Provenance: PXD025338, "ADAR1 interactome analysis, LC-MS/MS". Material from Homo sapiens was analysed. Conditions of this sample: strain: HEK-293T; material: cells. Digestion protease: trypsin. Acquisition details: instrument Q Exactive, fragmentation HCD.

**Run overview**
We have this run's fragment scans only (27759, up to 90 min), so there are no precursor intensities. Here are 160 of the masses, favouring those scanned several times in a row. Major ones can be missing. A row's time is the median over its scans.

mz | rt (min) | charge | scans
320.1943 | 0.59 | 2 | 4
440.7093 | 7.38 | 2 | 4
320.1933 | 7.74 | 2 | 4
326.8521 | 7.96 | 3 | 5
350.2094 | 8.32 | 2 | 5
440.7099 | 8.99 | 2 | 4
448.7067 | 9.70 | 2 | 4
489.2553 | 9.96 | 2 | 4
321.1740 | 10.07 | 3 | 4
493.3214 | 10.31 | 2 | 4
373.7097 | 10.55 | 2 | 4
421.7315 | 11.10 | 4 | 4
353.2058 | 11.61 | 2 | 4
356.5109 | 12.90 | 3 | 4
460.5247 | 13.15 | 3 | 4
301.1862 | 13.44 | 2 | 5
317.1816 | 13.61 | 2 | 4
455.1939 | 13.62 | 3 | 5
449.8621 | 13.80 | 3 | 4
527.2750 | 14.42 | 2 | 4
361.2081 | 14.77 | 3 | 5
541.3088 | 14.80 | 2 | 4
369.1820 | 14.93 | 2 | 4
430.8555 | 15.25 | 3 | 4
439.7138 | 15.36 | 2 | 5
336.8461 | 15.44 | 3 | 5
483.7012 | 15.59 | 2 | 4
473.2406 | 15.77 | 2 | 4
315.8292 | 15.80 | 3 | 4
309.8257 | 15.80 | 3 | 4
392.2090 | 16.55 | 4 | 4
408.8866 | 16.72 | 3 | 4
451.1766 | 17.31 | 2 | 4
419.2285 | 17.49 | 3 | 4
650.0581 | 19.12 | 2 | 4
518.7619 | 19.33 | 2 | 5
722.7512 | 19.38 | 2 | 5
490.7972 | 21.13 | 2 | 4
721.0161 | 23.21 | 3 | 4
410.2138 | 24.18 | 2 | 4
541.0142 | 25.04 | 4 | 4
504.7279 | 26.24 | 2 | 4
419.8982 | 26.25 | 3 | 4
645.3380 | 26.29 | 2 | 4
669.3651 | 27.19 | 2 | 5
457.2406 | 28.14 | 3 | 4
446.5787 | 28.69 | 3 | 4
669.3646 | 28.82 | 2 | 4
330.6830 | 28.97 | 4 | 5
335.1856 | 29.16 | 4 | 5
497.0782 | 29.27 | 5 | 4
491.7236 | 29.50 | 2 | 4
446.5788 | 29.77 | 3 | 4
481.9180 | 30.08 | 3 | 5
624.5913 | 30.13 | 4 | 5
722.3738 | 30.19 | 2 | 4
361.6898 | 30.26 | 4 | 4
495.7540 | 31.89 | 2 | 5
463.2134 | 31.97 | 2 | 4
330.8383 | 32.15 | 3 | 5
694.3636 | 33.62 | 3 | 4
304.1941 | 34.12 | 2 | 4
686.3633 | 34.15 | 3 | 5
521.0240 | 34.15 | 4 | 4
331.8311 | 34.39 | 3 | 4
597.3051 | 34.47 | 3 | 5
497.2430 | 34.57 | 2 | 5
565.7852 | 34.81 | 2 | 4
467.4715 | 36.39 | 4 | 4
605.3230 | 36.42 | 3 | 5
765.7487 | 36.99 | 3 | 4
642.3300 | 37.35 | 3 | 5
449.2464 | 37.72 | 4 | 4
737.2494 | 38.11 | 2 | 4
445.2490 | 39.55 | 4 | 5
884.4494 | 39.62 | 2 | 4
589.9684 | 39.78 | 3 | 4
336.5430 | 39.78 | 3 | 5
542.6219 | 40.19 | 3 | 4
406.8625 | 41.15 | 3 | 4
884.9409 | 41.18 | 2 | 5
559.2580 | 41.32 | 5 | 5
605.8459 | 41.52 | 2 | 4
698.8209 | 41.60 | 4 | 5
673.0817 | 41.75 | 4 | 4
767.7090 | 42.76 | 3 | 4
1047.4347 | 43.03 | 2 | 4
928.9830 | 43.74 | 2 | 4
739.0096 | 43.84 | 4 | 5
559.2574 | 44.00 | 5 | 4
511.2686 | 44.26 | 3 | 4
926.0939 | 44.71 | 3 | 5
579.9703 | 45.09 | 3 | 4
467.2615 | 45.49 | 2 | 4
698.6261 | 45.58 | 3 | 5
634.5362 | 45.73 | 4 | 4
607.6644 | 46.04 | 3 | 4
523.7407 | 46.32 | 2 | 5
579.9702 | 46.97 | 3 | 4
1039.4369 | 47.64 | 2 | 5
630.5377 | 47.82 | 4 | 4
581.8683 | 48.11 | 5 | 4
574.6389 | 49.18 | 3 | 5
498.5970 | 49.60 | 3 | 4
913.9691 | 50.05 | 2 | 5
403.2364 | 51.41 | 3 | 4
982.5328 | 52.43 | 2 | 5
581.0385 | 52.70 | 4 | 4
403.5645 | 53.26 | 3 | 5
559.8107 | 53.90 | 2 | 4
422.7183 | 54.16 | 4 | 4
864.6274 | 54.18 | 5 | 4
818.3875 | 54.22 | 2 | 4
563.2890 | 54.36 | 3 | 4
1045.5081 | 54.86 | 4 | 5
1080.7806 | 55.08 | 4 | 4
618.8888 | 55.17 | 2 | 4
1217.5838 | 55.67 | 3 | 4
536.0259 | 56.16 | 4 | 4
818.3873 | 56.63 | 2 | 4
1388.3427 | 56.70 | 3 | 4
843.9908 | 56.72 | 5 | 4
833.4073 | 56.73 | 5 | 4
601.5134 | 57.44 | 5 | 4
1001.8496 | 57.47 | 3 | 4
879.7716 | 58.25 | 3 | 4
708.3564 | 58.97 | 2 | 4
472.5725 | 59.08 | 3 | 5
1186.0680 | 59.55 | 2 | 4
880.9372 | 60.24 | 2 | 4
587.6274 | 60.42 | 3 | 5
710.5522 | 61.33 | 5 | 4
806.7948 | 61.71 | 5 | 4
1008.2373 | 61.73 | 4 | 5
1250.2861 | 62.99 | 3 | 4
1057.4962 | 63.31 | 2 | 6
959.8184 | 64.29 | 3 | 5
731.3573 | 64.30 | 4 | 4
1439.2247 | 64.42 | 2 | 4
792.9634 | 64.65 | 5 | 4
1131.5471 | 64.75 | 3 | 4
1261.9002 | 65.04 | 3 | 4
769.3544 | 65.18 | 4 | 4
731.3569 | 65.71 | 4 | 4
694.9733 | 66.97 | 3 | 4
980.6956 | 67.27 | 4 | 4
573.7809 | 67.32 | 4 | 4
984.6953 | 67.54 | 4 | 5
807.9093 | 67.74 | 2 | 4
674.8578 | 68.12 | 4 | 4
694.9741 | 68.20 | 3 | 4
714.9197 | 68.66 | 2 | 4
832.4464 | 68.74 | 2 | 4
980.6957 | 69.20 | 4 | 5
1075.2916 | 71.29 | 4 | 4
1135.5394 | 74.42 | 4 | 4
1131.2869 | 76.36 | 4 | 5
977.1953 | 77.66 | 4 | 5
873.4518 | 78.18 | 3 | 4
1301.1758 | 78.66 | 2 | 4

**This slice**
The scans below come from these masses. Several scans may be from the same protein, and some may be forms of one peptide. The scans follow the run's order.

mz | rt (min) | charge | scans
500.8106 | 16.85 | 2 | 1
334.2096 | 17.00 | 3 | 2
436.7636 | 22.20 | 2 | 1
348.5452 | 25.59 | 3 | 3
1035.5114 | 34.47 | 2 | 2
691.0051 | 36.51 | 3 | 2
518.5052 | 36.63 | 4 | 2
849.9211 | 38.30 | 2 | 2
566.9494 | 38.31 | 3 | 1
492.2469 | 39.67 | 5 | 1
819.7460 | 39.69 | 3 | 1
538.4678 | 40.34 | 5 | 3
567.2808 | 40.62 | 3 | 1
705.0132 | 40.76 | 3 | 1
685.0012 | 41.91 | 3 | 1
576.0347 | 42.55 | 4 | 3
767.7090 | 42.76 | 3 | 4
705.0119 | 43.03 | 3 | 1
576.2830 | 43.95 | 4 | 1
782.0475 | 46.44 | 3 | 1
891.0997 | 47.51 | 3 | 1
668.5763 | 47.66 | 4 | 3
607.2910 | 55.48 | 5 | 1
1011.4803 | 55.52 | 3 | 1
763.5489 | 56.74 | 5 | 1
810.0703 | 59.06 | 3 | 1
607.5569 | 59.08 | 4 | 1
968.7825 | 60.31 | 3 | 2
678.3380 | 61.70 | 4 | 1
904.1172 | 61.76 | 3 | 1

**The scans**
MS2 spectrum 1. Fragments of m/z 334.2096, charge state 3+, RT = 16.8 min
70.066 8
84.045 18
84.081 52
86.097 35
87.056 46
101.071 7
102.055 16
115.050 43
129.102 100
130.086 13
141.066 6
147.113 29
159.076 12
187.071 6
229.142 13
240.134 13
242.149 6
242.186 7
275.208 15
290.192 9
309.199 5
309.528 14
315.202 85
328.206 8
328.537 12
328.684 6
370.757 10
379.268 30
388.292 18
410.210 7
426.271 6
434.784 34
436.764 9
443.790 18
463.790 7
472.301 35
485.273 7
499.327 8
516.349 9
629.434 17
Peak identities: y1+ = 147.11; y2+ = 275.21; y3+ = 388.29; y4+ = 516.35; y5+ = 629.43; y6++ = 379.27; y7++ = 443.79; y8++ = 472.30; y8+++ = 315.20; b2+ = 115.05; b5+ = 485.27; y1-H2O+ = 129.10; y1-NH3+ = 130.09; y4-NH3+ = 499.33; y6-NH3++ = 370.76; y7-H2O++ = 434.78; y8-NH3++ = 463.79; a2+ = 87.06; precursor-H2O+++ = 328.21; precursor-NH3+++ = 328.54; internal-GE-CO = 159.08; internal-GE = 187.07; internal-LQ = 242.15; internal-KL = 242.19; immonium E-H2O = 84.05; immonium K-NH3 = 84.08; immonium L/I = 86.10; immonium Q = 101.07; immonium E = 102.06
Leading candidate: GGEKLQIKK
Assignment confidence: 99%
Runners-up: none
Source protein: Double-stranded RNA-specific adenosine deaminase (ADAR, P55265)

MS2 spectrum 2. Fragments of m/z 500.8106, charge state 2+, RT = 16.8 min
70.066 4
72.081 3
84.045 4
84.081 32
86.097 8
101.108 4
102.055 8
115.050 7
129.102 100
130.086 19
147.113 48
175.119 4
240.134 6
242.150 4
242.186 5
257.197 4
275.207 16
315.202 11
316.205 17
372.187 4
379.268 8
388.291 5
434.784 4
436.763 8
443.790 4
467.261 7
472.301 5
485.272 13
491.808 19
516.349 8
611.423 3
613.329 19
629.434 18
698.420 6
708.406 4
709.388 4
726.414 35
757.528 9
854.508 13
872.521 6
Same neutral mass as scan 1, in a different charge state and at about the same time. Recurring here: scan 1's y1+, y2+, y3+, y4+, y5+, y6++, y7++ and y8++.
Peak identities: y1+ = 147.11; y2+ = 275.21; y3+ = 388.29; y4+ = 516.35; y5+ = 629.43; y6+ = 757.53; y6++ = 379.27; y7++ = 443.79; y8++ = 472.30; b2+ = 115.05; b4+ = 372.19; b5+ = 485.27; b6+ = 613.33; b7+ = 726.41; b8+ = 854.51; y1-H2O+ = 129.10; y1-NH3+ = 130.09; y2-H2O+ = 257.20; y7-H2O++ = 434.78; b5-H2O+ = 467.26; b7-H2O+ = 708.41; b7-NH3+ = 709.39; a7+ = 698.42; precursor-H2O++ = 491.81; internal-LQ = 242.15; internal-KL = 242.19; immonium E-H2O = 84.05; immonium K-NH3 = 84.08; immonium L/I = 86.10; immonium K = 101.11; immonium E = 102.06
Leading candidate: GGEKLQIKK
Assignment confidence: 99%
Runners-up: none
Source protein: Double-stranded RNA-specific adenosine deaminase (ADAR, P55265)

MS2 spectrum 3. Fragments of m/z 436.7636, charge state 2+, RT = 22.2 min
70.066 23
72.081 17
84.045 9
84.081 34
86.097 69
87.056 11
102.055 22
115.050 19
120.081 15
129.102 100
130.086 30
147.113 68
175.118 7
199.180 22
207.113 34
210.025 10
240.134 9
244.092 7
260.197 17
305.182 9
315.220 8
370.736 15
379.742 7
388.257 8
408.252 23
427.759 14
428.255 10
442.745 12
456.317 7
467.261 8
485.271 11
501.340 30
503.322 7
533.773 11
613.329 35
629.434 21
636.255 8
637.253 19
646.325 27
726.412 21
Relative to scan 2, this peptide measures about 128.09 Da lighter. Shared peaks include that scan's b2+, b5+, b6+, b7+ and y1+. Moved by the same mass: scan 2's b4+ to 244.09 (b3+ here), y3+ to 260.20 (y2+ here), y4+ to 388.26 (y3+ here), y5+ to 501.34 (y4+ here), y6+ to 629.43 (y5+ here).
Peak identities: y1+ = 147.11; y2+ = 260.20; y3+ = 388.26; y4+ = 501.34; y5+ = 629.43; y5++ = 315.22; y6++ = 379.74; y7++ = 408.25; b2+ = 115.05; b3+ = 244.09; b5+ = 485.27; b6+ = 613.33; b7+ = 726.41; y1-H2O+ = 129.10; y1-NH3+ = 130.09; y6-H2O++ = 370.74; b5-H2O+ = 467.26; a2+ = 87.06; precursor-H2O++ = 427.76; immonium E-H2O = 84.05; immonium K-NH3 = 84.08; immonium L/I = 86.10; immonium E = 102.06
Leading candidate: GGEKLQIK
Assignment confidence: 99%
Runners-up: none
Source protein: Double-stranded RNA-specific adenosine deaminase (ADAR, P55265)

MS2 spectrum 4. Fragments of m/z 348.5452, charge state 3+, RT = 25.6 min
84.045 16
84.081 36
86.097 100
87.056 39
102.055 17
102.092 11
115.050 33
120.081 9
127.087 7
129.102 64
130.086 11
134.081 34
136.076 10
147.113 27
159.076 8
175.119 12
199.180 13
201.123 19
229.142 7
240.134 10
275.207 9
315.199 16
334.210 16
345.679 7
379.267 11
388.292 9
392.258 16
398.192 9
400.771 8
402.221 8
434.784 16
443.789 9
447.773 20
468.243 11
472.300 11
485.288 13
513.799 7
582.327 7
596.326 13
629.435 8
Peak identities: y1+ = 147.11; y2+ = 275.21; y3+ = 388.29; y5+ = 629.44; y6++ = 379.27; y7++ = 443.79; y8++ = 472.30; y1-H2O+ = 129.10; y1-NH3+ = 130.09; y7-H2O++ = 434.78; immonium E-H2O = 84.05; immonium K-NH3 = 84.08; immonium L/I = 86.10; immonium E = 102.06
Leading candidate: [Carbamyl]-GGEKLQIKK
Assignment confidence: 45%
Runners-up: GGEK[Carbamyl]LQIKK (confidence 40%); other (confidence 15%)
Source protein: Double-stranded RNA-specific adenosine deaminase (ADAR, P55265)

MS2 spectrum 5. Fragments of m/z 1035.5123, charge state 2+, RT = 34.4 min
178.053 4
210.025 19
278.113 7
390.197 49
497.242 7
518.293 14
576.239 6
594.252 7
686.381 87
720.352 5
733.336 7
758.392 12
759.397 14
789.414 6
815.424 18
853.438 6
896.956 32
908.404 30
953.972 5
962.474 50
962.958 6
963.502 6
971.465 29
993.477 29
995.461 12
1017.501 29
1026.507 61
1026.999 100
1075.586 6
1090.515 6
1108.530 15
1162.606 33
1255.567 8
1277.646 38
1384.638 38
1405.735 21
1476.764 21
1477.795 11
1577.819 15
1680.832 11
Peak identities: y4+ = 390.20; y5+ = 518.29; y7+ = 686.38; y8+ = 815.42; y10+ = 1075.59; y11+ = 1162.61; y12+ = 1277.65; y13+ = 1405.74; y14+ = 1476.76; y15+ = 1577.82; y15++ = 789.41; y16++ = 853.44; y17++ = 896.96; y18++ = 953.97; b2+ = 278.11; b5+ = 594.25; b8+ = 908.40; b10+ = 1108.53; b12+ = 1384.64; b15+ = 1680.83; b18++ = 962.47; b5-H2O+ = 576.24; b10-H2O+ = 1090.52; precursor-H2O++ = 1026.51; precursor-NH3++ = 1027.00
Leading candidate: YNSQTAKDSIFEPAKGGEK
Assignment confidence: 99%
Runners-up: none
Source protein: Double-stranded RNA-specific adenosine deaminase (ADAR, P55265)

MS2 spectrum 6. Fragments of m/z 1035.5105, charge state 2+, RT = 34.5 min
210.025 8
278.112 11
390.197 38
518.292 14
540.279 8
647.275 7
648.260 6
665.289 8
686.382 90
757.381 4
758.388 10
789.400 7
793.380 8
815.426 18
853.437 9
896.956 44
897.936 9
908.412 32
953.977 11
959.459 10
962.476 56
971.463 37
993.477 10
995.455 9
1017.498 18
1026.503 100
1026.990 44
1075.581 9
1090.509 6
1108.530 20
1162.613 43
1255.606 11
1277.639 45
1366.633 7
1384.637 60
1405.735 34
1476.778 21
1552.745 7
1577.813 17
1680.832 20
Same precursor as scan 5 and at about the same time. Recurring here: that scan's y11+, y12+, y13+, y14+, y15+, y16++, y17++ and y18++.
Peak identities: y4+ = 390.20; y5+ = 518.29; y7+ = 686.38; y8+ = 815.43; y10+ = 1075.58; y11+ = 1162.61; y12+ = 1277.64; y13+ = 1405.74; y14+ = 1476.78; y15+ = 1577.81; y16++ = 853.44; y17++ = 896.96; y18++ = 953.98; b2+ = 278.11; b6+ = 665.29; b7+ = 793.38; b8+ = 908.41; b9+ = 995.46; b10+ = 1108.53; b11+ = 1255.61; b12+ = 1384.64; b14+ = 1552.75; b15+ = 1680.83; b17++ = 897.94; b6-H2O+ = 647.28; b6-NH3+ = 648.26; b10-H2O+ = 1090.51; b12-H2O+ = 1366.63; precursor-H2O++ = 1026.50; precursor-NH3++ = 1026.99; internal-PAKGGE = 540.28
Leading candidate: YNSQTAKDSIFEPAKGGEK
Assignment confidence: 99%
Runners-up: none
Source protein: Double-stranded RNA-specific adenosine deaminase (ADAR, P55265)

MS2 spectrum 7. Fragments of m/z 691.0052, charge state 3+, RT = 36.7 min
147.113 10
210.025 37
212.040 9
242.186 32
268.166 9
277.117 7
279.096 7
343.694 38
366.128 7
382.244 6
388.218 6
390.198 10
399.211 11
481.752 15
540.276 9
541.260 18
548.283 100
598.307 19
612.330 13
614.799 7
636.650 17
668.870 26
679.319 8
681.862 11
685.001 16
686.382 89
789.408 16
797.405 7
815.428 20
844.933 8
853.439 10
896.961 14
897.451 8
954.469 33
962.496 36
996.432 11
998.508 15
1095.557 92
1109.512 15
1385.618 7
Against scan 5, this peptide measures about 0.98 Da heavier. Recurring here: scan 5's y4+, y7+, y8+, y15++, y16++ and y17++. Shifted by that mass, divided by the ion's charge: scan 5's b2+ to 279.10, b10+ to 1109.51, b12+ to 1385.62, y18++ to 954.47.
Peak identities: y1+ = 147.11; y4+ = 390.20; y7+ = 686.38; y7++ = 343.69; y8+ = 815.43; y9+ = 962.50; y9++ = 481.75; y15++ = 789.41; y16++ = 853.44; y17++ = 896.96; y17+++ = 598.31; y18++ = 954.47; y18+++ = 636.65; b2+ = 279.10; b3+ = 366.13; b9+ = 996.43; b10+ = 1109.51; b12+ = 1385.62; y8-H2O+ = 797.41; y8-H2O++ = 399.21; y16-NH3++ = 844.93; precursor-H2O+++ = 685.00; internal-FE = 277.12; internal-PAKGGE = 540.28
Leading candidate: YN[Deamidated]SQTAKDSIFEPAKGGEK
Assignment confidence: 99%
Runners-up: none
Source protein: Double-stranded RNA-specific adenosine deaminase (ADAR, P55265)

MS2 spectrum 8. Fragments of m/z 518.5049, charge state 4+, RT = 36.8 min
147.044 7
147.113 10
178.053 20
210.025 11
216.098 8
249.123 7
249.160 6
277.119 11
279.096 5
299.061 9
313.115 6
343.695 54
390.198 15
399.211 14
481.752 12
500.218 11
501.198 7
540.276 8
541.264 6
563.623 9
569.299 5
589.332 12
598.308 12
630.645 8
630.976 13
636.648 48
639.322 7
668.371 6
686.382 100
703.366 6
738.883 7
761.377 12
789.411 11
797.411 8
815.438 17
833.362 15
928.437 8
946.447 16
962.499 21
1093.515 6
Same neutral mass as scan 7, in a different charge state and at about the same time. The peaks in common include that scan's y4+, y7+, y7++, y9+, y9++, y15++, y17+++ and y18+++.
Peak identities: y1+ = 147.11; y4+ = 390.20; y6+ = 589.33; y7+ = 686.38; y7++ = 343.70; y9+ = 962.50; y9++ = 481.75; y12++ = 639.32; y13++ = 703.37; y14++ = 738.88; y15++ = 789.41; y16+++ = 569.30; y17+++ = 598.31; y18+++ = 636.65; b2+ = 279.10; y7-H2O+ = 668.37; y8-H2O+ = 797.41; y8-H2O++ = 399.21; internal-SQ = 216.10; internal-FE-CO = 249.12; internal-FE = 277.12; internal-PAKGGE = 540.28
Leading candidate: YN[Deamidated]SQTAKDSIFEPAKGGEK
Assignment confidence: 95%
Runners-up: none
Source protein: Double-stranded RNA-specific adenosine deaminase (ADAR, P55265)

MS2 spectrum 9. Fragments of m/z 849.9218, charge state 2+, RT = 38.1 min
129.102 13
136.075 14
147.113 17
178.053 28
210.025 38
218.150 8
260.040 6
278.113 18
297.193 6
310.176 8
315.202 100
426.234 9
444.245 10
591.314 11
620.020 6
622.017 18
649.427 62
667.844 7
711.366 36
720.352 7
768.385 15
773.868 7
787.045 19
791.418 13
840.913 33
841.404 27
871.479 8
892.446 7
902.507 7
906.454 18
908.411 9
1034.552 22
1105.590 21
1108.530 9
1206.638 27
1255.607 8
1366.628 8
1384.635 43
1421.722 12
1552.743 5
Compared with scan 6, this peptide measures about 371.18 Da lighter. Shared peaks include that scan's b2+, b8+, b10+, b11+, b12+ and b14+. Shifted by that mass: scan 6's y5+ to 147.11 (y1+ here), y7+ to 315.20 (y3+ here), y8+ to 444.25 (y4+ here), y12+ to 906.45 (y8+ here), y13+ to 1034.55 (y9+ here).
Peak identities: y1+ = 147.11; y2+ = 218.15; y3+ = 315.20; y4+ = 444.25; y5+ = 591.31; y8+ = 906.45; y9+ = 1034.55; y10+ = 1105.59; y11+ = 1206.64; y12++ = 667.84; y13+ = 1421.72; y13++ = 711.37; y14++ = 768.39; b2+ = 278.11; b8+ = 908.41; b10+ = 1108.53; b11+ = 1255.61; b12+ = 1384.64; b14+ = 1552.74; y1-H2O+ = 129.10; y3-H2O+ = 297.19; y4-H2O+ = 426.23; b12-H2O+ = 1366.63; precursor-H2O++ = 840.91; precursor-NH3++ = 841.40; immonium Y = 136.08
Leading candidate: YNSQTAKDSIFEPAK
Assignment confidence: 99%
Runners-up: none
Source protein: Double-stranded RNA-specific adenosine deaminase (ADAR, P55265)

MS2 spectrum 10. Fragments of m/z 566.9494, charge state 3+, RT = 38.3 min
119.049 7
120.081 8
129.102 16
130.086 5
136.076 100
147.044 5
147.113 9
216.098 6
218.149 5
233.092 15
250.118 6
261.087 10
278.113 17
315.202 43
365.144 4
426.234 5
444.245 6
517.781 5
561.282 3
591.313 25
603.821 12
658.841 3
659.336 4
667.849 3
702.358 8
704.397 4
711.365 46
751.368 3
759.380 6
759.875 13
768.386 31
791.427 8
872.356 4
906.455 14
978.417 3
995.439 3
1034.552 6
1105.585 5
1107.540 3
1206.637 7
Same neutral mass as scan 9, at another charge and at about the same time. Recurring here: scan 9's y5+, y8+, y9+, y10+, y11+, y12++, y13++ and y14++.
Peak identities: y1+ = 147.11; y2+ = 218.15; y3+ = 315.20; y4+ = 444.25; y5+ = 591.31; y6+ = 704.40; y7+ = 791.43; y8+ = 906.46; y9+ = 1034.55; y9++ = 517.78; y10+ = 1105.59; y11+ = 1206.64; y11++ = 603.82; y12++ = 667.85; y13++ = 711.37; y14++ = 768.39; b2+ = 278.11; b3+ = 365.14; b9+ = 995.44; y1-H2O+ = 129.10; y1-NH3+ = 130.09; y4-H2O+ = 426.23; y12-H2O++ = 658.84; y12-NH3++ = 659.34; y13-H2O++ = 702.36; y14-H2O++ = 759.38; y14-NH3++ = 759.88; b2-NH3+ = 261.09; b9-NH3+ = 978.42; a2+ = 250.12; internal-SQ = 216.10; immonium F = 120.08; immonium Y = 136.08
Leading candidate: YNSQTAKDSIFEPAK
Assignment confidence: 99%
Runners-up: none
Source protein: Double-stranded RNA-specific adenosine deaminase (ADAR, P55265)

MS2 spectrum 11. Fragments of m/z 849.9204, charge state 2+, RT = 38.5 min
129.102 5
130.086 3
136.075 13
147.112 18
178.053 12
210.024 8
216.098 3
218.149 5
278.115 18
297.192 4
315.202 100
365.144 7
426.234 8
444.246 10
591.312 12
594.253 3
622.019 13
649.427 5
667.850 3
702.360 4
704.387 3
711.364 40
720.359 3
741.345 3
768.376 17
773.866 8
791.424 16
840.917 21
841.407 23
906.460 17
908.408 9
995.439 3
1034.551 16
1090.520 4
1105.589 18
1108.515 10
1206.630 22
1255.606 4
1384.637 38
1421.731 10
The same neutral mass as scan 10, at another charge and at about the same time. Shared peaks include that scan's y7+, y8+, y9+, y10+, y11+, y12++, y13++ and y14++.
Peak identities: y1+ = 147.11; y2+ = 218.15; y3+ = 315.20; y4+ = 444.25; y5+ = 591.31; y6+ = 704.39; y7+ = 791.42; y8+ = 906.46; y9+ = 1034.55; y10+ = 1105.59; y11+ = 1206.63; y12++ = 667.85; y13+ = 1421.73; y13++ = 711.36; y14++ = 768.38; b2+ = 278.12; b3+ = 365.14; b5+ = 594.25; b8+ = 908.41; b9+ = 995.44; b10+ = 1108.52; b11+ = 1255.61; b12+ = 1384.64; b13++ = 741.35; y1-H2O+ = 129.10; y1-NH3+ = 130.09; y3-H2O+ = 297.19; y4-H2O+ = 426.23; y13-H2O++ = 702.36; b10-H2O+ = 1090.52; precursor-H2O++ = 840.92; precursor-NH3++ = 841.41; internal-SQ = 216.10; immonium Y = 136.08
Leading candidate: YNSQTAKDSIFEPAK
Assignment confidence: 99%
Runners-up: none
Source protein: Double-stranded RNA-specific adenosine deaminase (ADAR, P55265)

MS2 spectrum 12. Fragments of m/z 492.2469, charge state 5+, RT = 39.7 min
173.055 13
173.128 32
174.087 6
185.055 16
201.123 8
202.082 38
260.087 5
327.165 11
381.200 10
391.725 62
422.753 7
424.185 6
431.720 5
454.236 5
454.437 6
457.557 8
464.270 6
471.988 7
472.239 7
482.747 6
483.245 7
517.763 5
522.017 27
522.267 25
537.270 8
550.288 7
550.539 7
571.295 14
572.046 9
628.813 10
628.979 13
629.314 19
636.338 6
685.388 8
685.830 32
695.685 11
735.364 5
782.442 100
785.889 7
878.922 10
Peak identities: y7++ = 422.75; y9++ = 571.30; y9+++ = 381.20; y10++ = 628.81; y11++ = 685.83; y11+++ = 457.56; y12++ = 735.36; y13++ = 785.89; y15++ = 878.92; y16+++ = 628.98; y18+++ = 695.69; b2+ = 173.06; b3+ = 260.09; y16+++ isotope = 629.31
Leading candidate: GDSLSLKGETVNDC[Carbamidomethyl]HAEIISRR
Assignment confidence: 99%
Runners-up: none
Source protein: Double-stranded RNA-specific adenosine deaminase (ADAR, P55265)

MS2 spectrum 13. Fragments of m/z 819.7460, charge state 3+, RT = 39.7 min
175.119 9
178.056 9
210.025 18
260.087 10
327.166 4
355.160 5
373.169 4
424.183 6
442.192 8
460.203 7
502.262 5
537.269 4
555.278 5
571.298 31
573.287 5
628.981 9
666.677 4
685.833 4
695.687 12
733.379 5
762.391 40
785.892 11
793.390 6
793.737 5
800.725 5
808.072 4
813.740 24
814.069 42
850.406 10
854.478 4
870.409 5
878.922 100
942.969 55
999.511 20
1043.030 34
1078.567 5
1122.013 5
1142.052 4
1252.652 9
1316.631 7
Same neutral mass as scan 12, in a different charge state and at about the same time. Shared peaks include scan 12's b3+, y9++, y11++, y13++ and y15++.
Peak identities: y1+ = 175.12; y9++ = 571.30; y11++ = 685.83; y13++ = 785.89; y14++ = 850.41; y15++ = 878.92; y16++ = 942.97; y17++ = 999.51; y18++ = 1043.03; y19+++ = 733.38; y20+++ = 762.39; b3+ = 260.09; b4+ = 373.17; b5+ = 460.20; b6+ = 573.29; b13+ = 1316.63; b21++ = 1142.05; b4-H2O+ = 355.16; b5-H2O+ = 442.19; b6-H2O+ = 555.28; precursor-H2O+++ = 813.74; precursor-NH3+++ = 814.07
Leading candidate: GDSLSLKGETVNDC[Carbamidomethyl]HAEIISRR
Assignment confidence: 90%
Runners-up: none
Source protein: Double-stranded RNA-specific adenosine deaminase (ADAR, P55265)

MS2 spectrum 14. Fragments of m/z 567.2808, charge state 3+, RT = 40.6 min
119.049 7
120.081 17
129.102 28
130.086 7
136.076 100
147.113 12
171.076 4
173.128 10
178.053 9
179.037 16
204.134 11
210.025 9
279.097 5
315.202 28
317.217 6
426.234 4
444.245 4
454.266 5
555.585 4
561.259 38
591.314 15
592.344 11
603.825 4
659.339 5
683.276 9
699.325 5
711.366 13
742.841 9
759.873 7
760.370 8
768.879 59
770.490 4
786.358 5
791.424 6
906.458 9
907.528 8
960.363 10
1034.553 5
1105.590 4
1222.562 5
Relative to scan 9, the neutral mass is about 0.99 Da heavier. Recurring here: scan 9's y1+, y3+, y4+, y5+, y8+, y9+, y10+ and y13++. Moved by the same mass, divided by the ion's charge: that scan's b2+ to 279.10, y14++ to 768.88.
Peak identities: y1+ = 147.11; y3+ = 315.20; y4+ = 444.25; y5+ = 591.31; y7+ = 791.42; y8+ = 906.46; y9+ = 1034.55; y10+ = 1105.59; y11++ = 603.83; y13++ = 711.37; y14++ = 768.88; b2+ = 279.10; y1-H2O+ = 129.10; y1-NH3+ = 130.09; y4-H2O+ = 426.23; y12-NH3++ = 659.34; y14-H2O++ = 759.87; y14-NH3++ = 760.37; immonium F = 120.08; immonium Y = 136.08
Leading candidate: YN[Deamidated]SQTAKDSIFEPAK
Assignment confidence: 99%
Runners-up: none
Source protein: Double-stranded RNA-specific adenosine deaminase (ADAR, P55265)

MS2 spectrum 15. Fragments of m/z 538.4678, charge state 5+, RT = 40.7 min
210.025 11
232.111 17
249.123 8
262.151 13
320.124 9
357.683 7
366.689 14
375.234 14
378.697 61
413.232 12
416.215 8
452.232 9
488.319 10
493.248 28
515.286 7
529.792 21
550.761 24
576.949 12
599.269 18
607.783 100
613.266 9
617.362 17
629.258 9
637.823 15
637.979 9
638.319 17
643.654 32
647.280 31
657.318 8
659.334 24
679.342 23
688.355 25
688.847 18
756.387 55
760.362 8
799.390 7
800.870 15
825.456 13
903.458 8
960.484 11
Peak identities: y2+ = 262.15; y3+ = 375.23; y4+ = 488.32; y5+ = 617.36; y7+ = 825.46; y7++ = 413.23; y8++ = 493.25; y9++ = 550.76; y10++ = 607.78; y11++ = 657.32; y14++ = 800.87; y15+++ = 576.95; y17+++ = 643.65; b6+ = 647.28; b7+ = 760.36; b9+ = 960.48; b12++ = 637.82; y10-NH3++ = 599.27; b13-H2O++ = 679.34; a2+ = 232.11; internal-KGET = 416.22; b12++ isotope = 638.32
Leading candidate: C[Carbamidomethyl]VKGDSLSLKGETVNDC[Carbamidomethyl]HAEIISR
Assignment confidence: 99%
Runners-up: none
Source protein: Double-stranded RNA-specific adenosine deaminase (ADAR, P55265)

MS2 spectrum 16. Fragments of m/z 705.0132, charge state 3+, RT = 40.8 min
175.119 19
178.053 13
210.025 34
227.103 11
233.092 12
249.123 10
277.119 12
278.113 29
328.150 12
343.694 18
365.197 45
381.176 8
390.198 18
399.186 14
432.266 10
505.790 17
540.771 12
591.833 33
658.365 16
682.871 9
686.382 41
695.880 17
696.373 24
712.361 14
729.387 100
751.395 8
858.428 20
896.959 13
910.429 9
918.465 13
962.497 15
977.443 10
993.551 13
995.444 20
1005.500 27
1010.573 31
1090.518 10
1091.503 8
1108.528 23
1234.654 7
Peak identities: y4+ = 390.20; y7+ = 729.39; y7++ = 365.20; y8+ = 858.43; y9+ = 1005.50; y17++ = 918.47; b2+ = 278.11; b9+ = 995.44; b10+ = 1108.53; y7-NH3+ = 712.36; b9-H2O+ = 977.44; b10-H2O+ = 1090.52; b10-NH3+ = 1091.50; b17-H2O++ = 910.43; internal-EP = 227.10; internal-FE-CO = 249.12; internal-FE = 277.12
Leading candidate: YNSQTAKDSIFEPAK[Carbamyl]GGEK
Assignment confidence: 40%
Runners-up: other (confidence 60%)
Source protein: Double-stranded RNA-specific adenosine deaminase (ADAR, P55265), if the peptide is right

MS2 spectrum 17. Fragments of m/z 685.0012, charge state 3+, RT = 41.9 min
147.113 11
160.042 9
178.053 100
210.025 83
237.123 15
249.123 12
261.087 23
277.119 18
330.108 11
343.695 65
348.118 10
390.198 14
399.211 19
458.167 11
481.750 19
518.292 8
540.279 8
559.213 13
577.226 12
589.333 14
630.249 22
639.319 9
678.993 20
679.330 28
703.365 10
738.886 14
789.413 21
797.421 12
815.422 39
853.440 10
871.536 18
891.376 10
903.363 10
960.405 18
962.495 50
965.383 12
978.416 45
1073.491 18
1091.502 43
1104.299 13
Compared with scan 6, this peptide measures about 17.02 Da lighter. Recurring here: scan 6's y4+, y5+, y8+ and y16++. Moved by the same mass: scan 6's b2+ to 261.09, b8+ to 891.38, b9+ to 978.42, b10+ to 1091.50.
Peak identities: y1+ = 147.11; y4+ = 390.20; y5+ = 518.29; y6+ = 589.33; y7++ = 343.70; y8+ = 815.42; y9+ = 962.50; y9++ = 481.75; y12++ = 639.32; y13++ = 703.37; y14++ = 738.89; y15++ = 789.41; y16++ = 853.44; b2+ = 261.09; b3+ = 348.12; b5+ = 577.23; b8+ = 891.38; b9+ = 978.42; b10+ = 1091.50; y8-H2O+ = 797.42; y8-H2O++ = 399.21; b3-H2O+ = 330.11; b4-H2O+ = 458.17; b5-H2O+ = 559.21; b6-H2O+ = 630.25; b9-H2O+ = 960.41; b10-H2O+ = 1073.49; precursor-H2O+++ = 678.99; precursor-NH3+++ = 679.33; internal-FE-CO = 249.12; internal-FE = 277.12; internal-PAKGGE = 540.28
Leading candidate: YN[Ammonia-loss]SQTAKDSIFEPAKGGEK
Assignment confidence: 70%
Runners-up: other (confidence 30%)
Source protein: Double-stranded RNA-specific adenosine deaminase (ADAR, P55265), if the peptide is right

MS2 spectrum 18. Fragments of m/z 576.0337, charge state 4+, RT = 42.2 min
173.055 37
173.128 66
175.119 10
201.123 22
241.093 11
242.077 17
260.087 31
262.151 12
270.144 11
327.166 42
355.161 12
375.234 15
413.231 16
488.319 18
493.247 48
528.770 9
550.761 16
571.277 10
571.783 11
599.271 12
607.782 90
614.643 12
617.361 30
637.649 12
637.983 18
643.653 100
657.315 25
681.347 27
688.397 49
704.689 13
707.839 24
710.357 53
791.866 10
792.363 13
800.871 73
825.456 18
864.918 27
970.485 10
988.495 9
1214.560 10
Compared with scan 12, the neutral mass is about 156.09 Da lighter. The peaks in common include scan 12's b2+ and b3+. Shifted by that mass, divided by the ion's charge: that scan's y9++ to 493.25 (y8++ here), y10++ to 550.76 (y9++ here), y11++ to 607.78 (y10++ here), y12++ to 657.32 (y11++ here), y13++ to 707.84 (y12++ here).
Peak identities: y1+ = 175.12; y2+ = 262.15; y3+ = 375.23; y4+ = 488.32; y5+ = 617.36; y6+ = 688.40; y7+ = 825.46; y7++ = 413.23; y8++ = 493.25; y9++ = 550.76; y10+ = 1214.56; y10++ = 607.78; y11++ = 657.32; y12++ = 707.84; y14++ = 800.87; y15++ = 864.92; y16+++ = 614.64; y17+++ = 643.65; y18+++ = 681.35; y19+++ = 710.36; b2+ = 173.06; b3+ = 260.09; b10+ = 988.50; y10-NH3++ = 599.27; y14-H2O++ = 791.87; y14-NH3++ = 792.36; b3-H2O+ = 242.08; b4-H2O+ = 355.16; b10-H2O+ = 970.49; internal-SL-CO = 173.13; internal-SL = 201.12
Leading candidate: GDSLSLKGETVNDC[Carbamidomethyl]HAEIISR
Assignment confidence: 99%
Runners-up: none
Source protein: Double-stranded RNA-specific adenosine deaminase (ADAR, P55265)

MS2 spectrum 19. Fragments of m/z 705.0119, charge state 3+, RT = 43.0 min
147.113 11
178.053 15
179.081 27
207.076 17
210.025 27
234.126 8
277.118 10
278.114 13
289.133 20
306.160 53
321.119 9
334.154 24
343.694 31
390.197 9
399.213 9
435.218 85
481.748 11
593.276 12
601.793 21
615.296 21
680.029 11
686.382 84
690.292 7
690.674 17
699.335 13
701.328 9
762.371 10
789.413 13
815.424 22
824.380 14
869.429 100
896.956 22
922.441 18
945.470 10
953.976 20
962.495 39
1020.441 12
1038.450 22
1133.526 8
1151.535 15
Against scan 5, the neutral mass is about 43.00 Da heavier. Recurring here: that scan's y4+, y7+, y8+, y15++, y17++ and y18++. Moved by the same mass: that scan's b2+ to 321.12, b10+ to 1151.54.
Peak identities: y1+ = 147.11; y4+ = 390.20; y7+ = 686.38; y7++ = 343.69; y8+ = 815.42; y9+ = 962.50; y9++ = 481.75; y15++ = 789.41; y17++ = 896.96; y18++ = 953.98; b1+ = 207.08; b2+ = 321.12; b9+ = 1038.45; b10+ = 1151.54; y8-H2O++ = 399.21; y9-NH3+ = 945.47; b9-H2O+ = 1020.44; b10-H2O+ = 1133.53; a1+ = 179.08; precursor-NH3+++ = 699.34; internal-FE = 277.12
Leading candidate: [Carbamyl]-YNSQTAKDSIFEPAKGGEK
Assignment confidence: 85%
Runners-up: other (confidence 15%)
Source protein: Double-stranded RNA-specific adenosine deaminase (ADAR, P55265)

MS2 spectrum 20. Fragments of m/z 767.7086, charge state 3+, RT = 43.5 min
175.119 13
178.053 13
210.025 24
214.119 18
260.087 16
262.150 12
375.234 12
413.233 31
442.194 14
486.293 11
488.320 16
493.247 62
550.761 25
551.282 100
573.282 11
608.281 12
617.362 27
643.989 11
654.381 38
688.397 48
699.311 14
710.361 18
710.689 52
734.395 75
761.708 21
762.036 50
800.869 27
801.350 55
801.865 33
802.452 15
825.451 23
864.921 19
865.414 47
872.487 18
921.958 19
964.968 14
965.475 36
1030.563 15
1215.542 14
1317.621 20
Same neutral mass as scan 18, in a different charge state. Shared peaks include that scan's y6+, y7+, y7++, y8++, y9++, y14++, y15++ and y19+++.
Peak identities: y1+ = 175.12; y2+ = 262.15; y3+ = 375.23; y4+ = 488.32; y5+ = 617.36; y6+ = 688.40; y7+ = 825.45; y7++ = 413.23; y8++ = 493.25; y9++ = 550.76; y14++ = 800.87; y15++ = 864.92; y17++ = 964.97; y19+++ = 710.36; b3+ = 260.09; b6+ = 573.28; b5-H2O+ = 442.19; precursor-H2O+++ = 761.71; precursor-NH3+++ = 762.04
Leading candidate: GDSLSLKGETVNDC[Carbamidomethyl]HAEIISR
Assignment confidence: 99%
Runners-up: none
Source protein: Double-stranded RNA-specific adenosine deaminase (ADAR, P55265)

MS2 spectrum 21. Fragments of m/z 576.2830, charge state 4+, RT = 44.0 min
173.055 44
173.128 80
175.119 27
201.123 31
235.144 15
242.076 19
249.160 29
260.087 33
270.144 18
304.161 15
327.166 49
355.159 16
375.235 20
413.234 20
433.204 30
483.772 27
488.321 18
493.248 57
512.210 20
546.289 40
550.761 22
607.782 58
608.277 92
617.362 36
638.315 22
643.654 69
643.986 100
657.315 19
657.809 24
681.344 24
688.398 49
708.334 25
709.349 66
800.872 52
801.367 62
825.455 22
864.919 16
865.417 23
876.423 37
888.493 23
Peak identities: y1+ = 175.12; y3+ = 375.24; y4+ = 488.32; y5+ = 617.36; y6+ = 688.40; y7+ = 825.46; y7++ = 413.23; y8++ = 493.25; y9++ = 550.76; y10++ = 608.28; y11++ = 657.81; y12++ = 708.33; y14++ = 801.37; y15++ = 865.42; y17+++ = 643.99; b2+ = 173.06; b3+ = 260.09; b3-H2O+ = 242.08; b4-H2O+ = 355.16; internal-SL-CO = 173.13; internal-SL = 201.12
Leading candidate: GDSLSLKGETVN[Deamidated]DC[Carbamidomethyl]HAEIISR
Assignment confidence: 50%
Runners-up: GDSLSLKGETVNDC[Carbamidomethyl]HAEIISR selected as M+1 (confidence 45%)
Source protein: Double-stranded RNA-specific adenosine deaminase (ADAR, P55265)

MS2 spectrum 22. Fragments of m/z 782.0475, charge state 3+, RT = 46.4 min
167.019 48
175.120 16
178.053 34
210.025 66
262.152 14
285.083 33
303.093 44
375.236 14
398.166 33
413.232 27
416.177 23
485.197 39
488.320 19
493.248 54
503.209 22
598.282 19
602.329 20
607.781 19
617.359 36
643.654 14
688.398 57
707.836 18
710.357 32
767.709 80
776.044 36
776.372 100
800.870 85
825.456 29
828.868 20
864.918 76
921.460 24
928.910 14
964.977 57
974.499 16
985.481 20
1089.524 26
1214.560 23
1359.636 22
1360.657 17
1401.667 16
Relative to scan 18, the neutral mass is about 43.01 Da heavier. Shared peaks include that scan's y7++, y8++, y10+, y10++, y12++, y14++, y15++ and y19+++.
Peak identities: y1+ = 175.12; y2+ = 262.15; y3+ = 375.24; y4+ = 488.32; y5+ = 617.36; y6+ = 688.40; y7+ = 825.46; y7++ = 413.23; y8+ = 985.48; y8++ = 493.25; y10+ = 1214.56; y10++ = 607.78; y12++ = 707.84; y14++ = 800.87; y15++ = 864.92; y16++ = 921.46; y17++ = 964.98; y19+++ = 710.36; b3+ = 303.09; b4+ = 416.18; b5+ = 503.21; b13+ = 1359.64; b15++ = 828.87; b17++ = 928.91; b3-H2O+ = 285.08; b4-H2O+ = 398.17; b5-H2O+ = 485.20; b6-H2O+ = 598.28; precursor-H2O+++ = 776.04; precursor-NH3+++ = 776.37
Leading candidate: [Carbamyl]-GDSLSLKGETVNDC[Carbamidomethyl]HAEIISR
Assignment confidence: 85%
Runners-up: other (confidence 15%)
Source protein: Double-stranded RNA-specific adenosine deaminase (ADAR, P55265)

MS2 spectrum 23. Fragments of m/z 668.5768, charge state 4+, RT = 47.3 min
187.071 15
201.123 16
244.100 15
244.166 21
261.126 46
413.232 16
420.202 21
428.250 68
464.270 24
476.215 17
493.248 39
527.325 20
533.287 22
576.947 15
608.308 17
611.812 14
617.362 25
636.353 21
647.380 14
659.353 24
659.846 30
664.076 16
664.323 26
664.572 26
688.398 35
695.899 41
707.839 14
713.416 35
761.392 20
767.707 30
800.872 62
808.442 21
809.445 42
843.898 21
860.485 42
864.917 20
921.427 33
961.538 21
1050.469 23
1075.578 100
Peak identities: y5+ = 617.36; y6+ = 688.40; y7++ = 413.23; y8++ = 493.25; y12++ = 707.84; y14++ = 800.87; y15++ = 864.92; y15+++ = 576.95; y21+++ = 767.71; b16++ = 843.90; precursor-H2O++++ = 664.08; precursor-NH3++++ = 664.32; internal-LKGE = 428.25; precursor-NH3++++ isotope = 664.57
Leading candidate: C[Pyro-carbamidomethyl]VKGDSLSLKGETVNDC[Carbamidomethyl]HAEIISR
Assignment confidence: 35%
Runners-up: other (confidence 65%)
Source protein: Double-stranded RNA-specific adenosine deaminase (ADAR, P55265), if the peptide is right

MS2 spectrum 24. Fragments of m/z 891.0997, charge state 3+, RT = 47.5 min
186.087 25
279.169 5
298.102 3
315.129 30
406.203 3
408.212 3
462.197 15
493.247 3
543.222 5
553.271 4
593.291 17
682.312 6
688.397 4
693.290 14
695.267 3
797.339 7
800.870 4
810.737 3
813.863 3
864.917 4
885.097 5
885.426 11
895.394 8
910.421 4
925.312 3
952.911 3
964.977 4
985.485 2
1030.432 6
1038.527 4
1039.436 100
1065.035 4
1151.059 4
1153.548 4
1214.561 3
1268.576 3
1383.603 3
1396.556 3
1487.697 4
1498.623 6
Peak identities: y6+ = 688.40; y8+ = 985.49; y8++ = 493.25; y10+ = 1214.56; y14++ = 800.87; y15++ = 864.92; y17++ = 964.98; y19++ = 1065.04; y21++ = 1151.06; b5+ = 543.22; precursor-H2O+++ = 885.10; precursor-NH3+++ = 885.43
Leading candidate: C[Pyro-carbamidomethyl]VKGDSLSLKGETVNDC[Carbamidomethyl]HAEIISR
Assignment confidence: 40%
Runners-up: other (confidence 60%)
Source protein: Double-stranded RNA-specific adenosine deaminase (ADAR, P55265), if the peptide is right

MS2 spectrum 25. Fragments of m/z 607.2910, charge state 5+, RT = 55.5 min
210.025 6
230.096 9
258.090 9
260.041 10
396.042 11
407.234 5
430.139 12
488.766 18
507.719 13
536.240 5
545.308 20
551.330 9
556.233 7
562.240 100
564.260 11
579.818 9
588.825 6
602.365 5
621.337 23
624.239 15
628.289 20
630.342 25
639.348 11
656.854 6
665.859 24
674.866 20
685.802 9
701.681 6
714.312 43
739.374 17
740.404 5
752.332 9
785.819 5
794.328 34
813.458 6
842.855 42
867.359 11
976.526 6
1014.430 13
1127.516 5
Peak identities: y5+ = 624.24; y6+ = 752.33; y7+ = 867.36; y8+ = 1014.43; y8++ = 507.72; y9+ = 1127.52; y9++ = 564.26; y11++ = 628.29; y12++ = 685.80; y13++ = 714.31; y14++ = 794.33; y15++ = 842.86; y15+++ = 562.24; b7+ = 813.46; b7++ = 407.23; b8+ = 976.53; b8++ = 488.77; b9++ = 545.31; b10++ = 588.83; b11++ = 639.35; b12++ = 674.87; y14-NH3++ = 785.82; b10-H2O++ = 579.82; b11-H2O++ = 630.34; b12-H2O++ = 665.86; internal-PC[Carbamidomethyl]-CO = 230.10; internal-PC[Carbamidomethyl] = 258.09; internal-PC[Carbamidomethyl]GD = 430.14
Leading candidate: KTVSFHLYISTAPC[Carbamidomethyl]GDGALFDKSC[Carbamidomethyl]SDR
Assignment confidence: 99%
Runners-up: none
Source protein: Double-stranded RNA-specific adenosine deaminase (ADAR, P55265)

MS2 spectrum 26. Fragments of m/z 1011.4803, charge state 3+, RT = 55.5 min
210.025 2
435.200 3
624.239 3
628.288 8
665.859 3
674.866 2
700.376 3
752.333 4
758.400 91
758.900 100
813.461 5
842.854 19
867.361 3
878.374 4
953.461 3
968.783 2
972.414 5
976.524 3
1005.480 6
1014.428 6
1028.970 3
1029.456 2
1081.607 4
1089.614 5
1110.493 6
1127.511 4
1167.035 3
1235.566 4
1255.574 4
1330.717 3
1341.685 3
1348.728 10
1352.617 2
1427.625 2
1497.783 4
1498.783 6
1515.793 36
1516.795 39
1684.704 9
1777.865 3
Same neutral mass as scan 25, in a different charge state and at about the same time. Shared peaks include that scan's b12++, y5+, y6+, y7+, y8+, y9+, y11++ and y15++.
Peak identities: y5+ = 624.24; y6+ = 752.33; y7+ = 867.36; y8+ = 1014.43; y9+ = 1127.51; y11+ = 1255.57; y11++ = 628.29; y13+ = 1427.63; y15+ = 1684.70; y15++ = 842.85; y16++ = 878.37; y18++ = 972.41; y19++ = 1028.97; y20++ = 1110.49; y21++ = 1167.04; y22++ = 1235.57; y24++ = 1352.62; y26+++ = 968.78; b6+ = 700.38; b7+ = 813.46; b8+ = 976.52; b9+ = 1089.61; b12+ = 1348.73; b12++ = 674.87; b16+ = 1777.87; b18++ = 953.46; b12-H2O+ = 1330.72; b12-H2O++ = 665.86; precursor-H2O+++ = 1005.48
Leading candidate: KTVSFHLYISTAPC[Carbamidomethyl]GDGALFDKSC[Carbamidomethyl]SDR
Assignment confidence: 99%
Runners-up: none
Source protein: Double-stranded RNA-specific adenosine deaminase (ADAR, P55265)

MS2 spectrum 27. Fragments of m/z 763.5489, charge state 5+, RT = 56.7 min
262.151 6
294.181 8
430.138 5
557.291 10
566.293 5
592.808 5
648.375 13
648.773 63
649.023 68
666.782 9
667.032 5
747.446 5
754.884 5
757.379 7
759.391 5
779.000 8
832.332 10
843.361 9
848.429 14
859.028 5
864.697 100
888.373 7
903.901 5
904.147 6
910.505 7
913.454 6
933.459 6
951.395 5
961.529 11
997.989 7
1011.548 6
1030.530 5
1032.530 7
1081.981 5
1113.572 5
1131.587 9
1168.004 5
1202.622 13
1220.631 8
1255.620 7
Peak identities: y2+ = 262.15; y19++ = 1081.98; y21++ = 1168.00; y21+++ = 779.00; y23+++ = 864.70; y24+++ = 888.37; b7+ = 848.43; b11+ = 1220.63; b9-H2O+ = 1030.53; b10-H2O+ = 1131.59; b10-H2O++ = 566.29; b11-H2O+ = 1202.62; internal-PC[Carbamidomethyl]GD = 430.14
Leading candidate: TVSFHLYISTAPC[Carbamidomethyl]GDGALFDKSC[Carbamidomethyl]SDRAM[Oxidation]ESTESR selected as M+2
Assignment confidence: 60%
Runners-up: other (confidence 40%)
Source protein: Double-stranded RNA-specific adenosine deaminase (ADAR, P55265), if the peptide is right

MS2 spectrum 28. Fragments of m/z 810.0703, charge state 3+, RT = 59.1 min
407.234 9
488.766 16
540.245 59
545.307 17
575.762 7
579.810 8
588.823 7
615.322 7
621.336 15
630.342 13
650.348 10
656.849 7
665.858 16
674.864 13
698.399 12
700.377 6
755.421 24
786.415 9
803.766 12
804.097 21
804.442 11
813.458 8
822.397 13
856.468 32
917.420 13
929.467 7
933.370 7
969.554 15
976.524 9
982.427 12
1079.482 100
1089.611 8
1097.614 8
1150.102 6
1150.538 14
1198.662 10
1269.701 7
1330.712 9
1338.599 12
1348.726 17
Peak identities: y6+ = 650.35; y8+ = 822.40; y9+ = 982.43; y10+ = 1079.48; y10++ = 540.25; y11++ = 575.76; y13+ = 1338.60; b6+ = 700.38; b7+ = 813.46; b7++ = 407.23; b8+ = 976.52; b8++ = 488.77; b9+ = 1089.61; b9++ = 545.31; b10++ = 588.82; b12+ = 1348.73; b12++ = 674.86; b11-H2O++ = 630.34; b12-H2O+ = 1330.71; b12-H2O++ = 665.86
Leading candidate: KTVSFHLYISTAPC[Carbamidomethyl]GDGALFDK selected as M+1
Assignment confidence: 90%
Runners-up: none
Source protein: Double-stranded RNA-specific adenosine deaminase (ADAR, P55265)

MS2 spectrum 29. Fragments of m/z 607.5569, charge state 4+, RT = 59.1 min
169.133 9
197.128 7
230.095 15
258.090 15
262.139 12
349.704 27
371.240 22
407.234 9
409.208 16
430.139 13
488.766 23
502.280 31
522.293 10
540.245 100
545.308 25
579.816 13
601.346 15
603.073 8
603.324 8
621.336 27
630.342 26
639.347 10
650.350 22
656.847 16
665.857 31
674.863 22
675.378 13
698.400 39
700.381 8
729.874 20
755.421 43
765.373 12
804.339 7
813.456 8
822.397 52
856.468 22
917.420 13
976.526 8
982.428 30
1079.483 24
Against scan 25, this peptide measures about 605.22 Da lighter. The peaks in common include that scan's b7+, b7++, b8+, b8++, b9++, b11++ and b12++. Moved by the same mass, divided by the ion's charge: scan 25's y7+ to 262.14 (y2+ here), y8+ to 409.21 (y3+ here), y9+ to 522.29 (y4+ here), y15++ to 540.25 (y10++ here).
Peak identities: y2+ = 262.14; y3+ = 409.21; y4+ = 522.29; y6+ = 650.35; y7+ = 765.37; y8+ = 822.40; y9+ = 982.43; y10+ = 1079.48; y10++ = 540.25; b6+ = 700.38; b7+ = 813.46; b7++ = 407.23; b8+ = 976.53; b8++ = 488.77; b9++ = 545.31; b11++ = 639.35; b12++ = 674.86; b10-H2O++ = 579.82; b11-H2O++ = 630.34; b12-H2O++ = 665.86; internal-PC[Carbamidomethyl]-CO = 230.10; internal-PC[Carbamidomethyl] = 258.09; internal-PC[Carbamidomethyl]GD = 430.14
Leading candidate: KTVSFHLYISTAPC[Carbamidomethyl]GDGALFDK
Assignment confidence: 99%
Runners-up: none
Source protein: Double-stranded RNA-specific adenosine deaminase (ADAR, P55265)
Likely interfering peptide: KGDSSAEELKLATQLTGPVMPVR, 4+, precursor 607.58. Ions: y3+ = 371.24; y4+ = 502.28; y5+ = 601.35; y6+ = 698.40; y7+ = 755.42; b8+ = 804.34; y8+ = 856.47; b9+ = 917.42

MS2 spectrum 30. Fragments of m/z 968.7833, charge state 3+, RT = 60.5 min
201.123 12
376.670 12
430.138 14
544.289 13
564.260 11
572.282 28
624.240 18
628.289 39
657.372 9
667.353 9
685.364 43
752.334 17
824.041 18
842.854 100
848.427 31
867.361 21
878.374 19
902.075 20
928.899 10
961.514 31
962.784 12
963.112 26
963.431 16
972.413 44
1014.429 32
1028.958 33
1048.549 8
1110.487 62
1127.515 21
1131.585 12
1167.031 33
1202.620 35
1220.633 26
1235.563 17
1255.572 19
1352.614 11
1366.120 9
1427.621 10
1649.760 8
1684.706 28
Against scan 25, this peptide measures about 128.09 Da lighter. The peaks in common include that scan's y5+, y6+, y7+, y8+, y9+, y9++, y11++ and y15++. Moved by the same mass: scan 25's b7+ to 685.36 (b6+ here), b8+ to 848.43 (b7+ here).
Peak identities: y5+ = 624.24; y6+ = 752.33; y6++ = 376.67; y7+ = 867.36; y8+ = 1014.43; y9+ = 1127.52; y9++ = 564.26; y11+ = 1255.57; y11++ = 628.29; y13+ = 1427.62; y15+ = 1684.71; y15++ = 842.85; y16++ = 878.37; y17++ = 928.90; y18++ = 972.41; y19++ = 1028.96; y20++ = 1110.49; y21++ = 1167.03; y22++ = 1235.56; y24++ = 1352.61; y24+++ = 902.08; b2+ = 201.12; b5+ = 572.28; b6+ = 685.36; b7+ = 848.43; b8+ = 961.51; b9+ = 1048.55; b11+ = 1220.63; b15+ = 1649.76; b6-H2O+ = 667.35; b10-H2O+ = 1131.59; b11-H2O+ = 1202.62; a5+ = 544.29; a6+ = 657.37; precursor-H2O+++ = 962.78; precursor-NH3+++ = 963.11; internal-PC[Carbamidomethyl]GD = 430.14
Leading candidate: TVSFHLYISTAPC[Carbamidomethyl]GDGALFDKSC[Carbamidomethyl]SDR
Assignment confidence: 99%
Runners-up: none
Source protein: Double-stranded RNA-specific adenosine deaminase (ADAR, P55265)

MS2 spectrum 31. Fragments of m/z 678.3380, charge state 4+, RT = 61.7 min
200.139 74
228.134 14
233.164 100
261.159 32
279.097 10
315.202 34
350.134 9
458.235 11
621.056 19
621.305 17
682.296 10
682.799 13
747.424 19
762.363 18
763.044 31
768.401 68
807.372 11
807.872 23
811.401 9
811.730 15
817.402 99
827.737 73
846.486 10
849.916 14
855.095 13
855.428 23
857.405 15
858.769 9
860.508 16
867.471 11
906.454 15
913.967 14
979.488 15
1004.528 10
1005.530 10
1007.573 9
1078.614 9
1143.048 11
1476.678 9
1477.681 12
Peak identities: y3+ = 315.20; y8+ = 906.45; y15++ = 849.92; y16++ = 913.97; y17++ = 979.49; y20+++ = 763.04; y21+++ = 817.40; y22+++ = 855.10; b2+ = 261.16; y2-H2O+ = 200.14; a2+ = 233.16; y22+++ isotope = 855.43
Leading candidate: FLYSELMKYNSQTAKDSIFEPAK
Assignment confidence: 90%
Runners-up: none
Source protein: Double-stranded RNA-specific adenosine deaminase (ADAR, P55265)

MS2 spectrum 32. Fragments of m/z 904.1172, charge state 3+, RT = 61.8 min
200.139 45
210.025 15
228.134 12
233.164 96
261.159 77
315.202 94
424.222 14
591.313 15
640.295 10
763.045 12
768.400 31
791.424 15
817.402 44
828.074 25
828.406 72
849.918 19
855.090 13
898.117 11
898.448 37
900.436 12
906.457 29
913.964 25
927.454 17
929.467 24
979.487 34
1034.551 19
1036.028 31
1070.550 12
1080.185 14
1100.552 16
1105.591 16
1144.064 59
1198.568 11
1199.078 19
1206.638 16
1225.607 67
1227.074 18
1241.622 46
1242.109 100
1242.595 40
Same neutral mass as scan 31, in a different charge state and at about the same time. Shared peaks include scan 31's y3+, y8+, y15++, y16++, y17++, y20+++, y21+++ and y22+++.
Peak identities: y3+ = 315.20; y5+ = 591.31; y7+ = 791.42; y8+ = 906.46; y9+ = 1034.55; y10+ = 1105.59; y11+ = 1206.64; y15++ = 849.92; y16++ = 913.96; y17++ = 979.49; y18++ = 1036.03; y19++ = 1100.55; y20++ = 1144.06; y20+++ = 763.05; y21++ = 1225.61; y21+++ = 817.40; y22+++ = 855.09; b2+ = 261.16; b3+ = 424.22; b5+ = 640.30; b20++ = 1198.57; y2-H2O+ = 200.14; a2+ = 233.16; precursor-H2O+++ = 898.12; precursor-NH3+++ = 898.45; b20++ isotope = 1199.08
Leading candidate: FLYSELMKYNSQTAKDSIFEPAK
Assignment confidence: 99%
Runners-up: none
Source protein: Double-stranded RNA-specific adenosine deaminase (ADAR, P55265)

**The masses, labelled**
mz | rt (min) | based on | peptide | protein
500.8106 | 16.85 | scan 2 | GGEKLQIKK | ADAR
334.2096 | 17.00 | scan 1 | GGEKLQIKK | ADAR
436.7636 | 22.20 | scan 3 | GGEKLQIK | ADAR
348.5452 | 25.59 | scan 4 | [Carbamyl]-GGEKLQIKK (site uncertain) | ADAR
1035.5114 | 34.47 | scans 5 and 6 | YNSQTAKDSIFEPAKGGEK | ADAR
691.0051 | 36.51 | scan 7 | YN[Deamidated]SQTAKDSIFEPAKGGEK | ADAR
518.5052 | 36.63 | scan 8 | YN[Deamidated]SQTAKDSIFEPAKGGEK | ADAR
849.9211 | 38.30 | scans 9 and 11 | YNSQTAKDSIFEPAK | ADAR
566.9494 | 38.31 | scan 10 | YNSQTAKDSIFEPAK | ADAR
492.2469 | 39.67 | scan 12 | GDSLSLKGETVNDC[Carbamidomethyl]HAEIISRR | ADAR
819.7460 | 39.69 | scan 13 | GDSLSLKGETVNDC[Carbamidomethyl]HAEIISRR | ADAR
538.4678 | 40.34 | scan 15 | C[Carbamidomethyl]VKGDSLSLKGETVNDC[Carbamidomethyl]HAEIISR | ADAR
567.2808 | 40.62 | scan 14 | YN[Deamidated]SQTAKDSIFEPAK | ADAR
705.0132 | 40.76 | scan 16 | YNSQTAKDSIFEPAK[Carbamyl]GGEK (only a guess) | ADAR, if the peptide is right
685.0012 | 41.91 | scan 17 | YN[Ammonia-loss]SQTAKDSIFEPAKGGEK (uncertain) | ADAR, if the peptide is right
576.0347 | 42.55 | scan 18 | GDSLSLKGETVNDC[Carbamidomethyl]HAEIISR | ADAR
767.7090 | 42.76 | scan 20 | GDSLSLKGETVNDC[Carbamidomethyl]HAEIISR | ADAR
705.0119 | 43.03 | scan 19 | [Carbamyl]-YNSQTAKDSIFEPAKGGEK | ADAR
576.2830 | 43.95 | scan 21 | GDSLSLKGETVN[Deamidated]DC[Carbamidomethyl]HAEIISR (uncertain) | ADAR
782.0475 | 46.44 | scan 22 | [Carbamyl]-GDSLSLKGETVNDC[Carbamidomethyl]HAEIISR | ADAR
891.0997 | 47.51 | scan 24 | C[Pyro-carbamidomethyl]VKGDSLSLKGETVNDC[Carbamidomethyl]HAEIISR (only a guess) | ADAR, if the peptide is right
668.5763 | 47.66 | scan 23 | C[Pyro-carbamidomethyl]VKGDSLSLKGETVNDC[Carbamidomethyl]HAEIISR (only a guess) | ADAR, if the peptide is right
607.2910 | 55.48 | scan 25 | KTVSFHLYISTAPC[Carbamidomethyl]GDGALFDKSC[Carbamidomethyl]SDR | ADAR
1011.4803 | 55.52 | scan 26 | KTVSFHLYISTAPC[Carbamidomethyl]GDGALFDKSC[Carbamidomethyl]SDR | ADAR
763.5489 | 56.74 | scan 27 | TVSFHLYISTAPC[Carbamidomethyl]GDGALFDKSC[Carbamidomethyl]SDRAM[Oxidation]ESTESR selected as M+2 (uncertain) | ADAR, if the peptide is right
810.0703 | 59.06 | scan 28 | KTVSFHLYISTAPC[Carbamidomethyl]GDGALFDK selected as M+1 | ADAR
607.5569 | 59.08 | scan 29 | KTVSFHLYISTAPC[Carbamidomethyl]GDGALFDK | ADAR
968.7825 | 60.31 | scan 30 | TVSFHLYISTAPC[Carbamidomethyl]GDGALFDKSC[Carbamidomethyl]SDR | ADAR
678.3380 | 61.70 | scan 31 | FLYSELMKYNSQTAKDSIFEPAK | ADAR
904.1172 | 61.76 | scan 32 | FLYSELMKYNSQTAKDSIFEPAK | ADAR

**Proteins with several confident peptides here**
- Scans 1, 2, 3, 4, 5, 6, 7, 8, 9, 10, 11, 12, 13, 14, 15, 18, 19, 20, 21, 22, 25, 26, 28, 29, 30, 31 and 32: 11 peptides of Double-stranded RNA-specific adenosine deaminase (ADAR, P55265). These scans cover residues 893-917 and 922-979 of its 1226 residues. Scans 16, 17, 23, 24 and 27 may belong here too.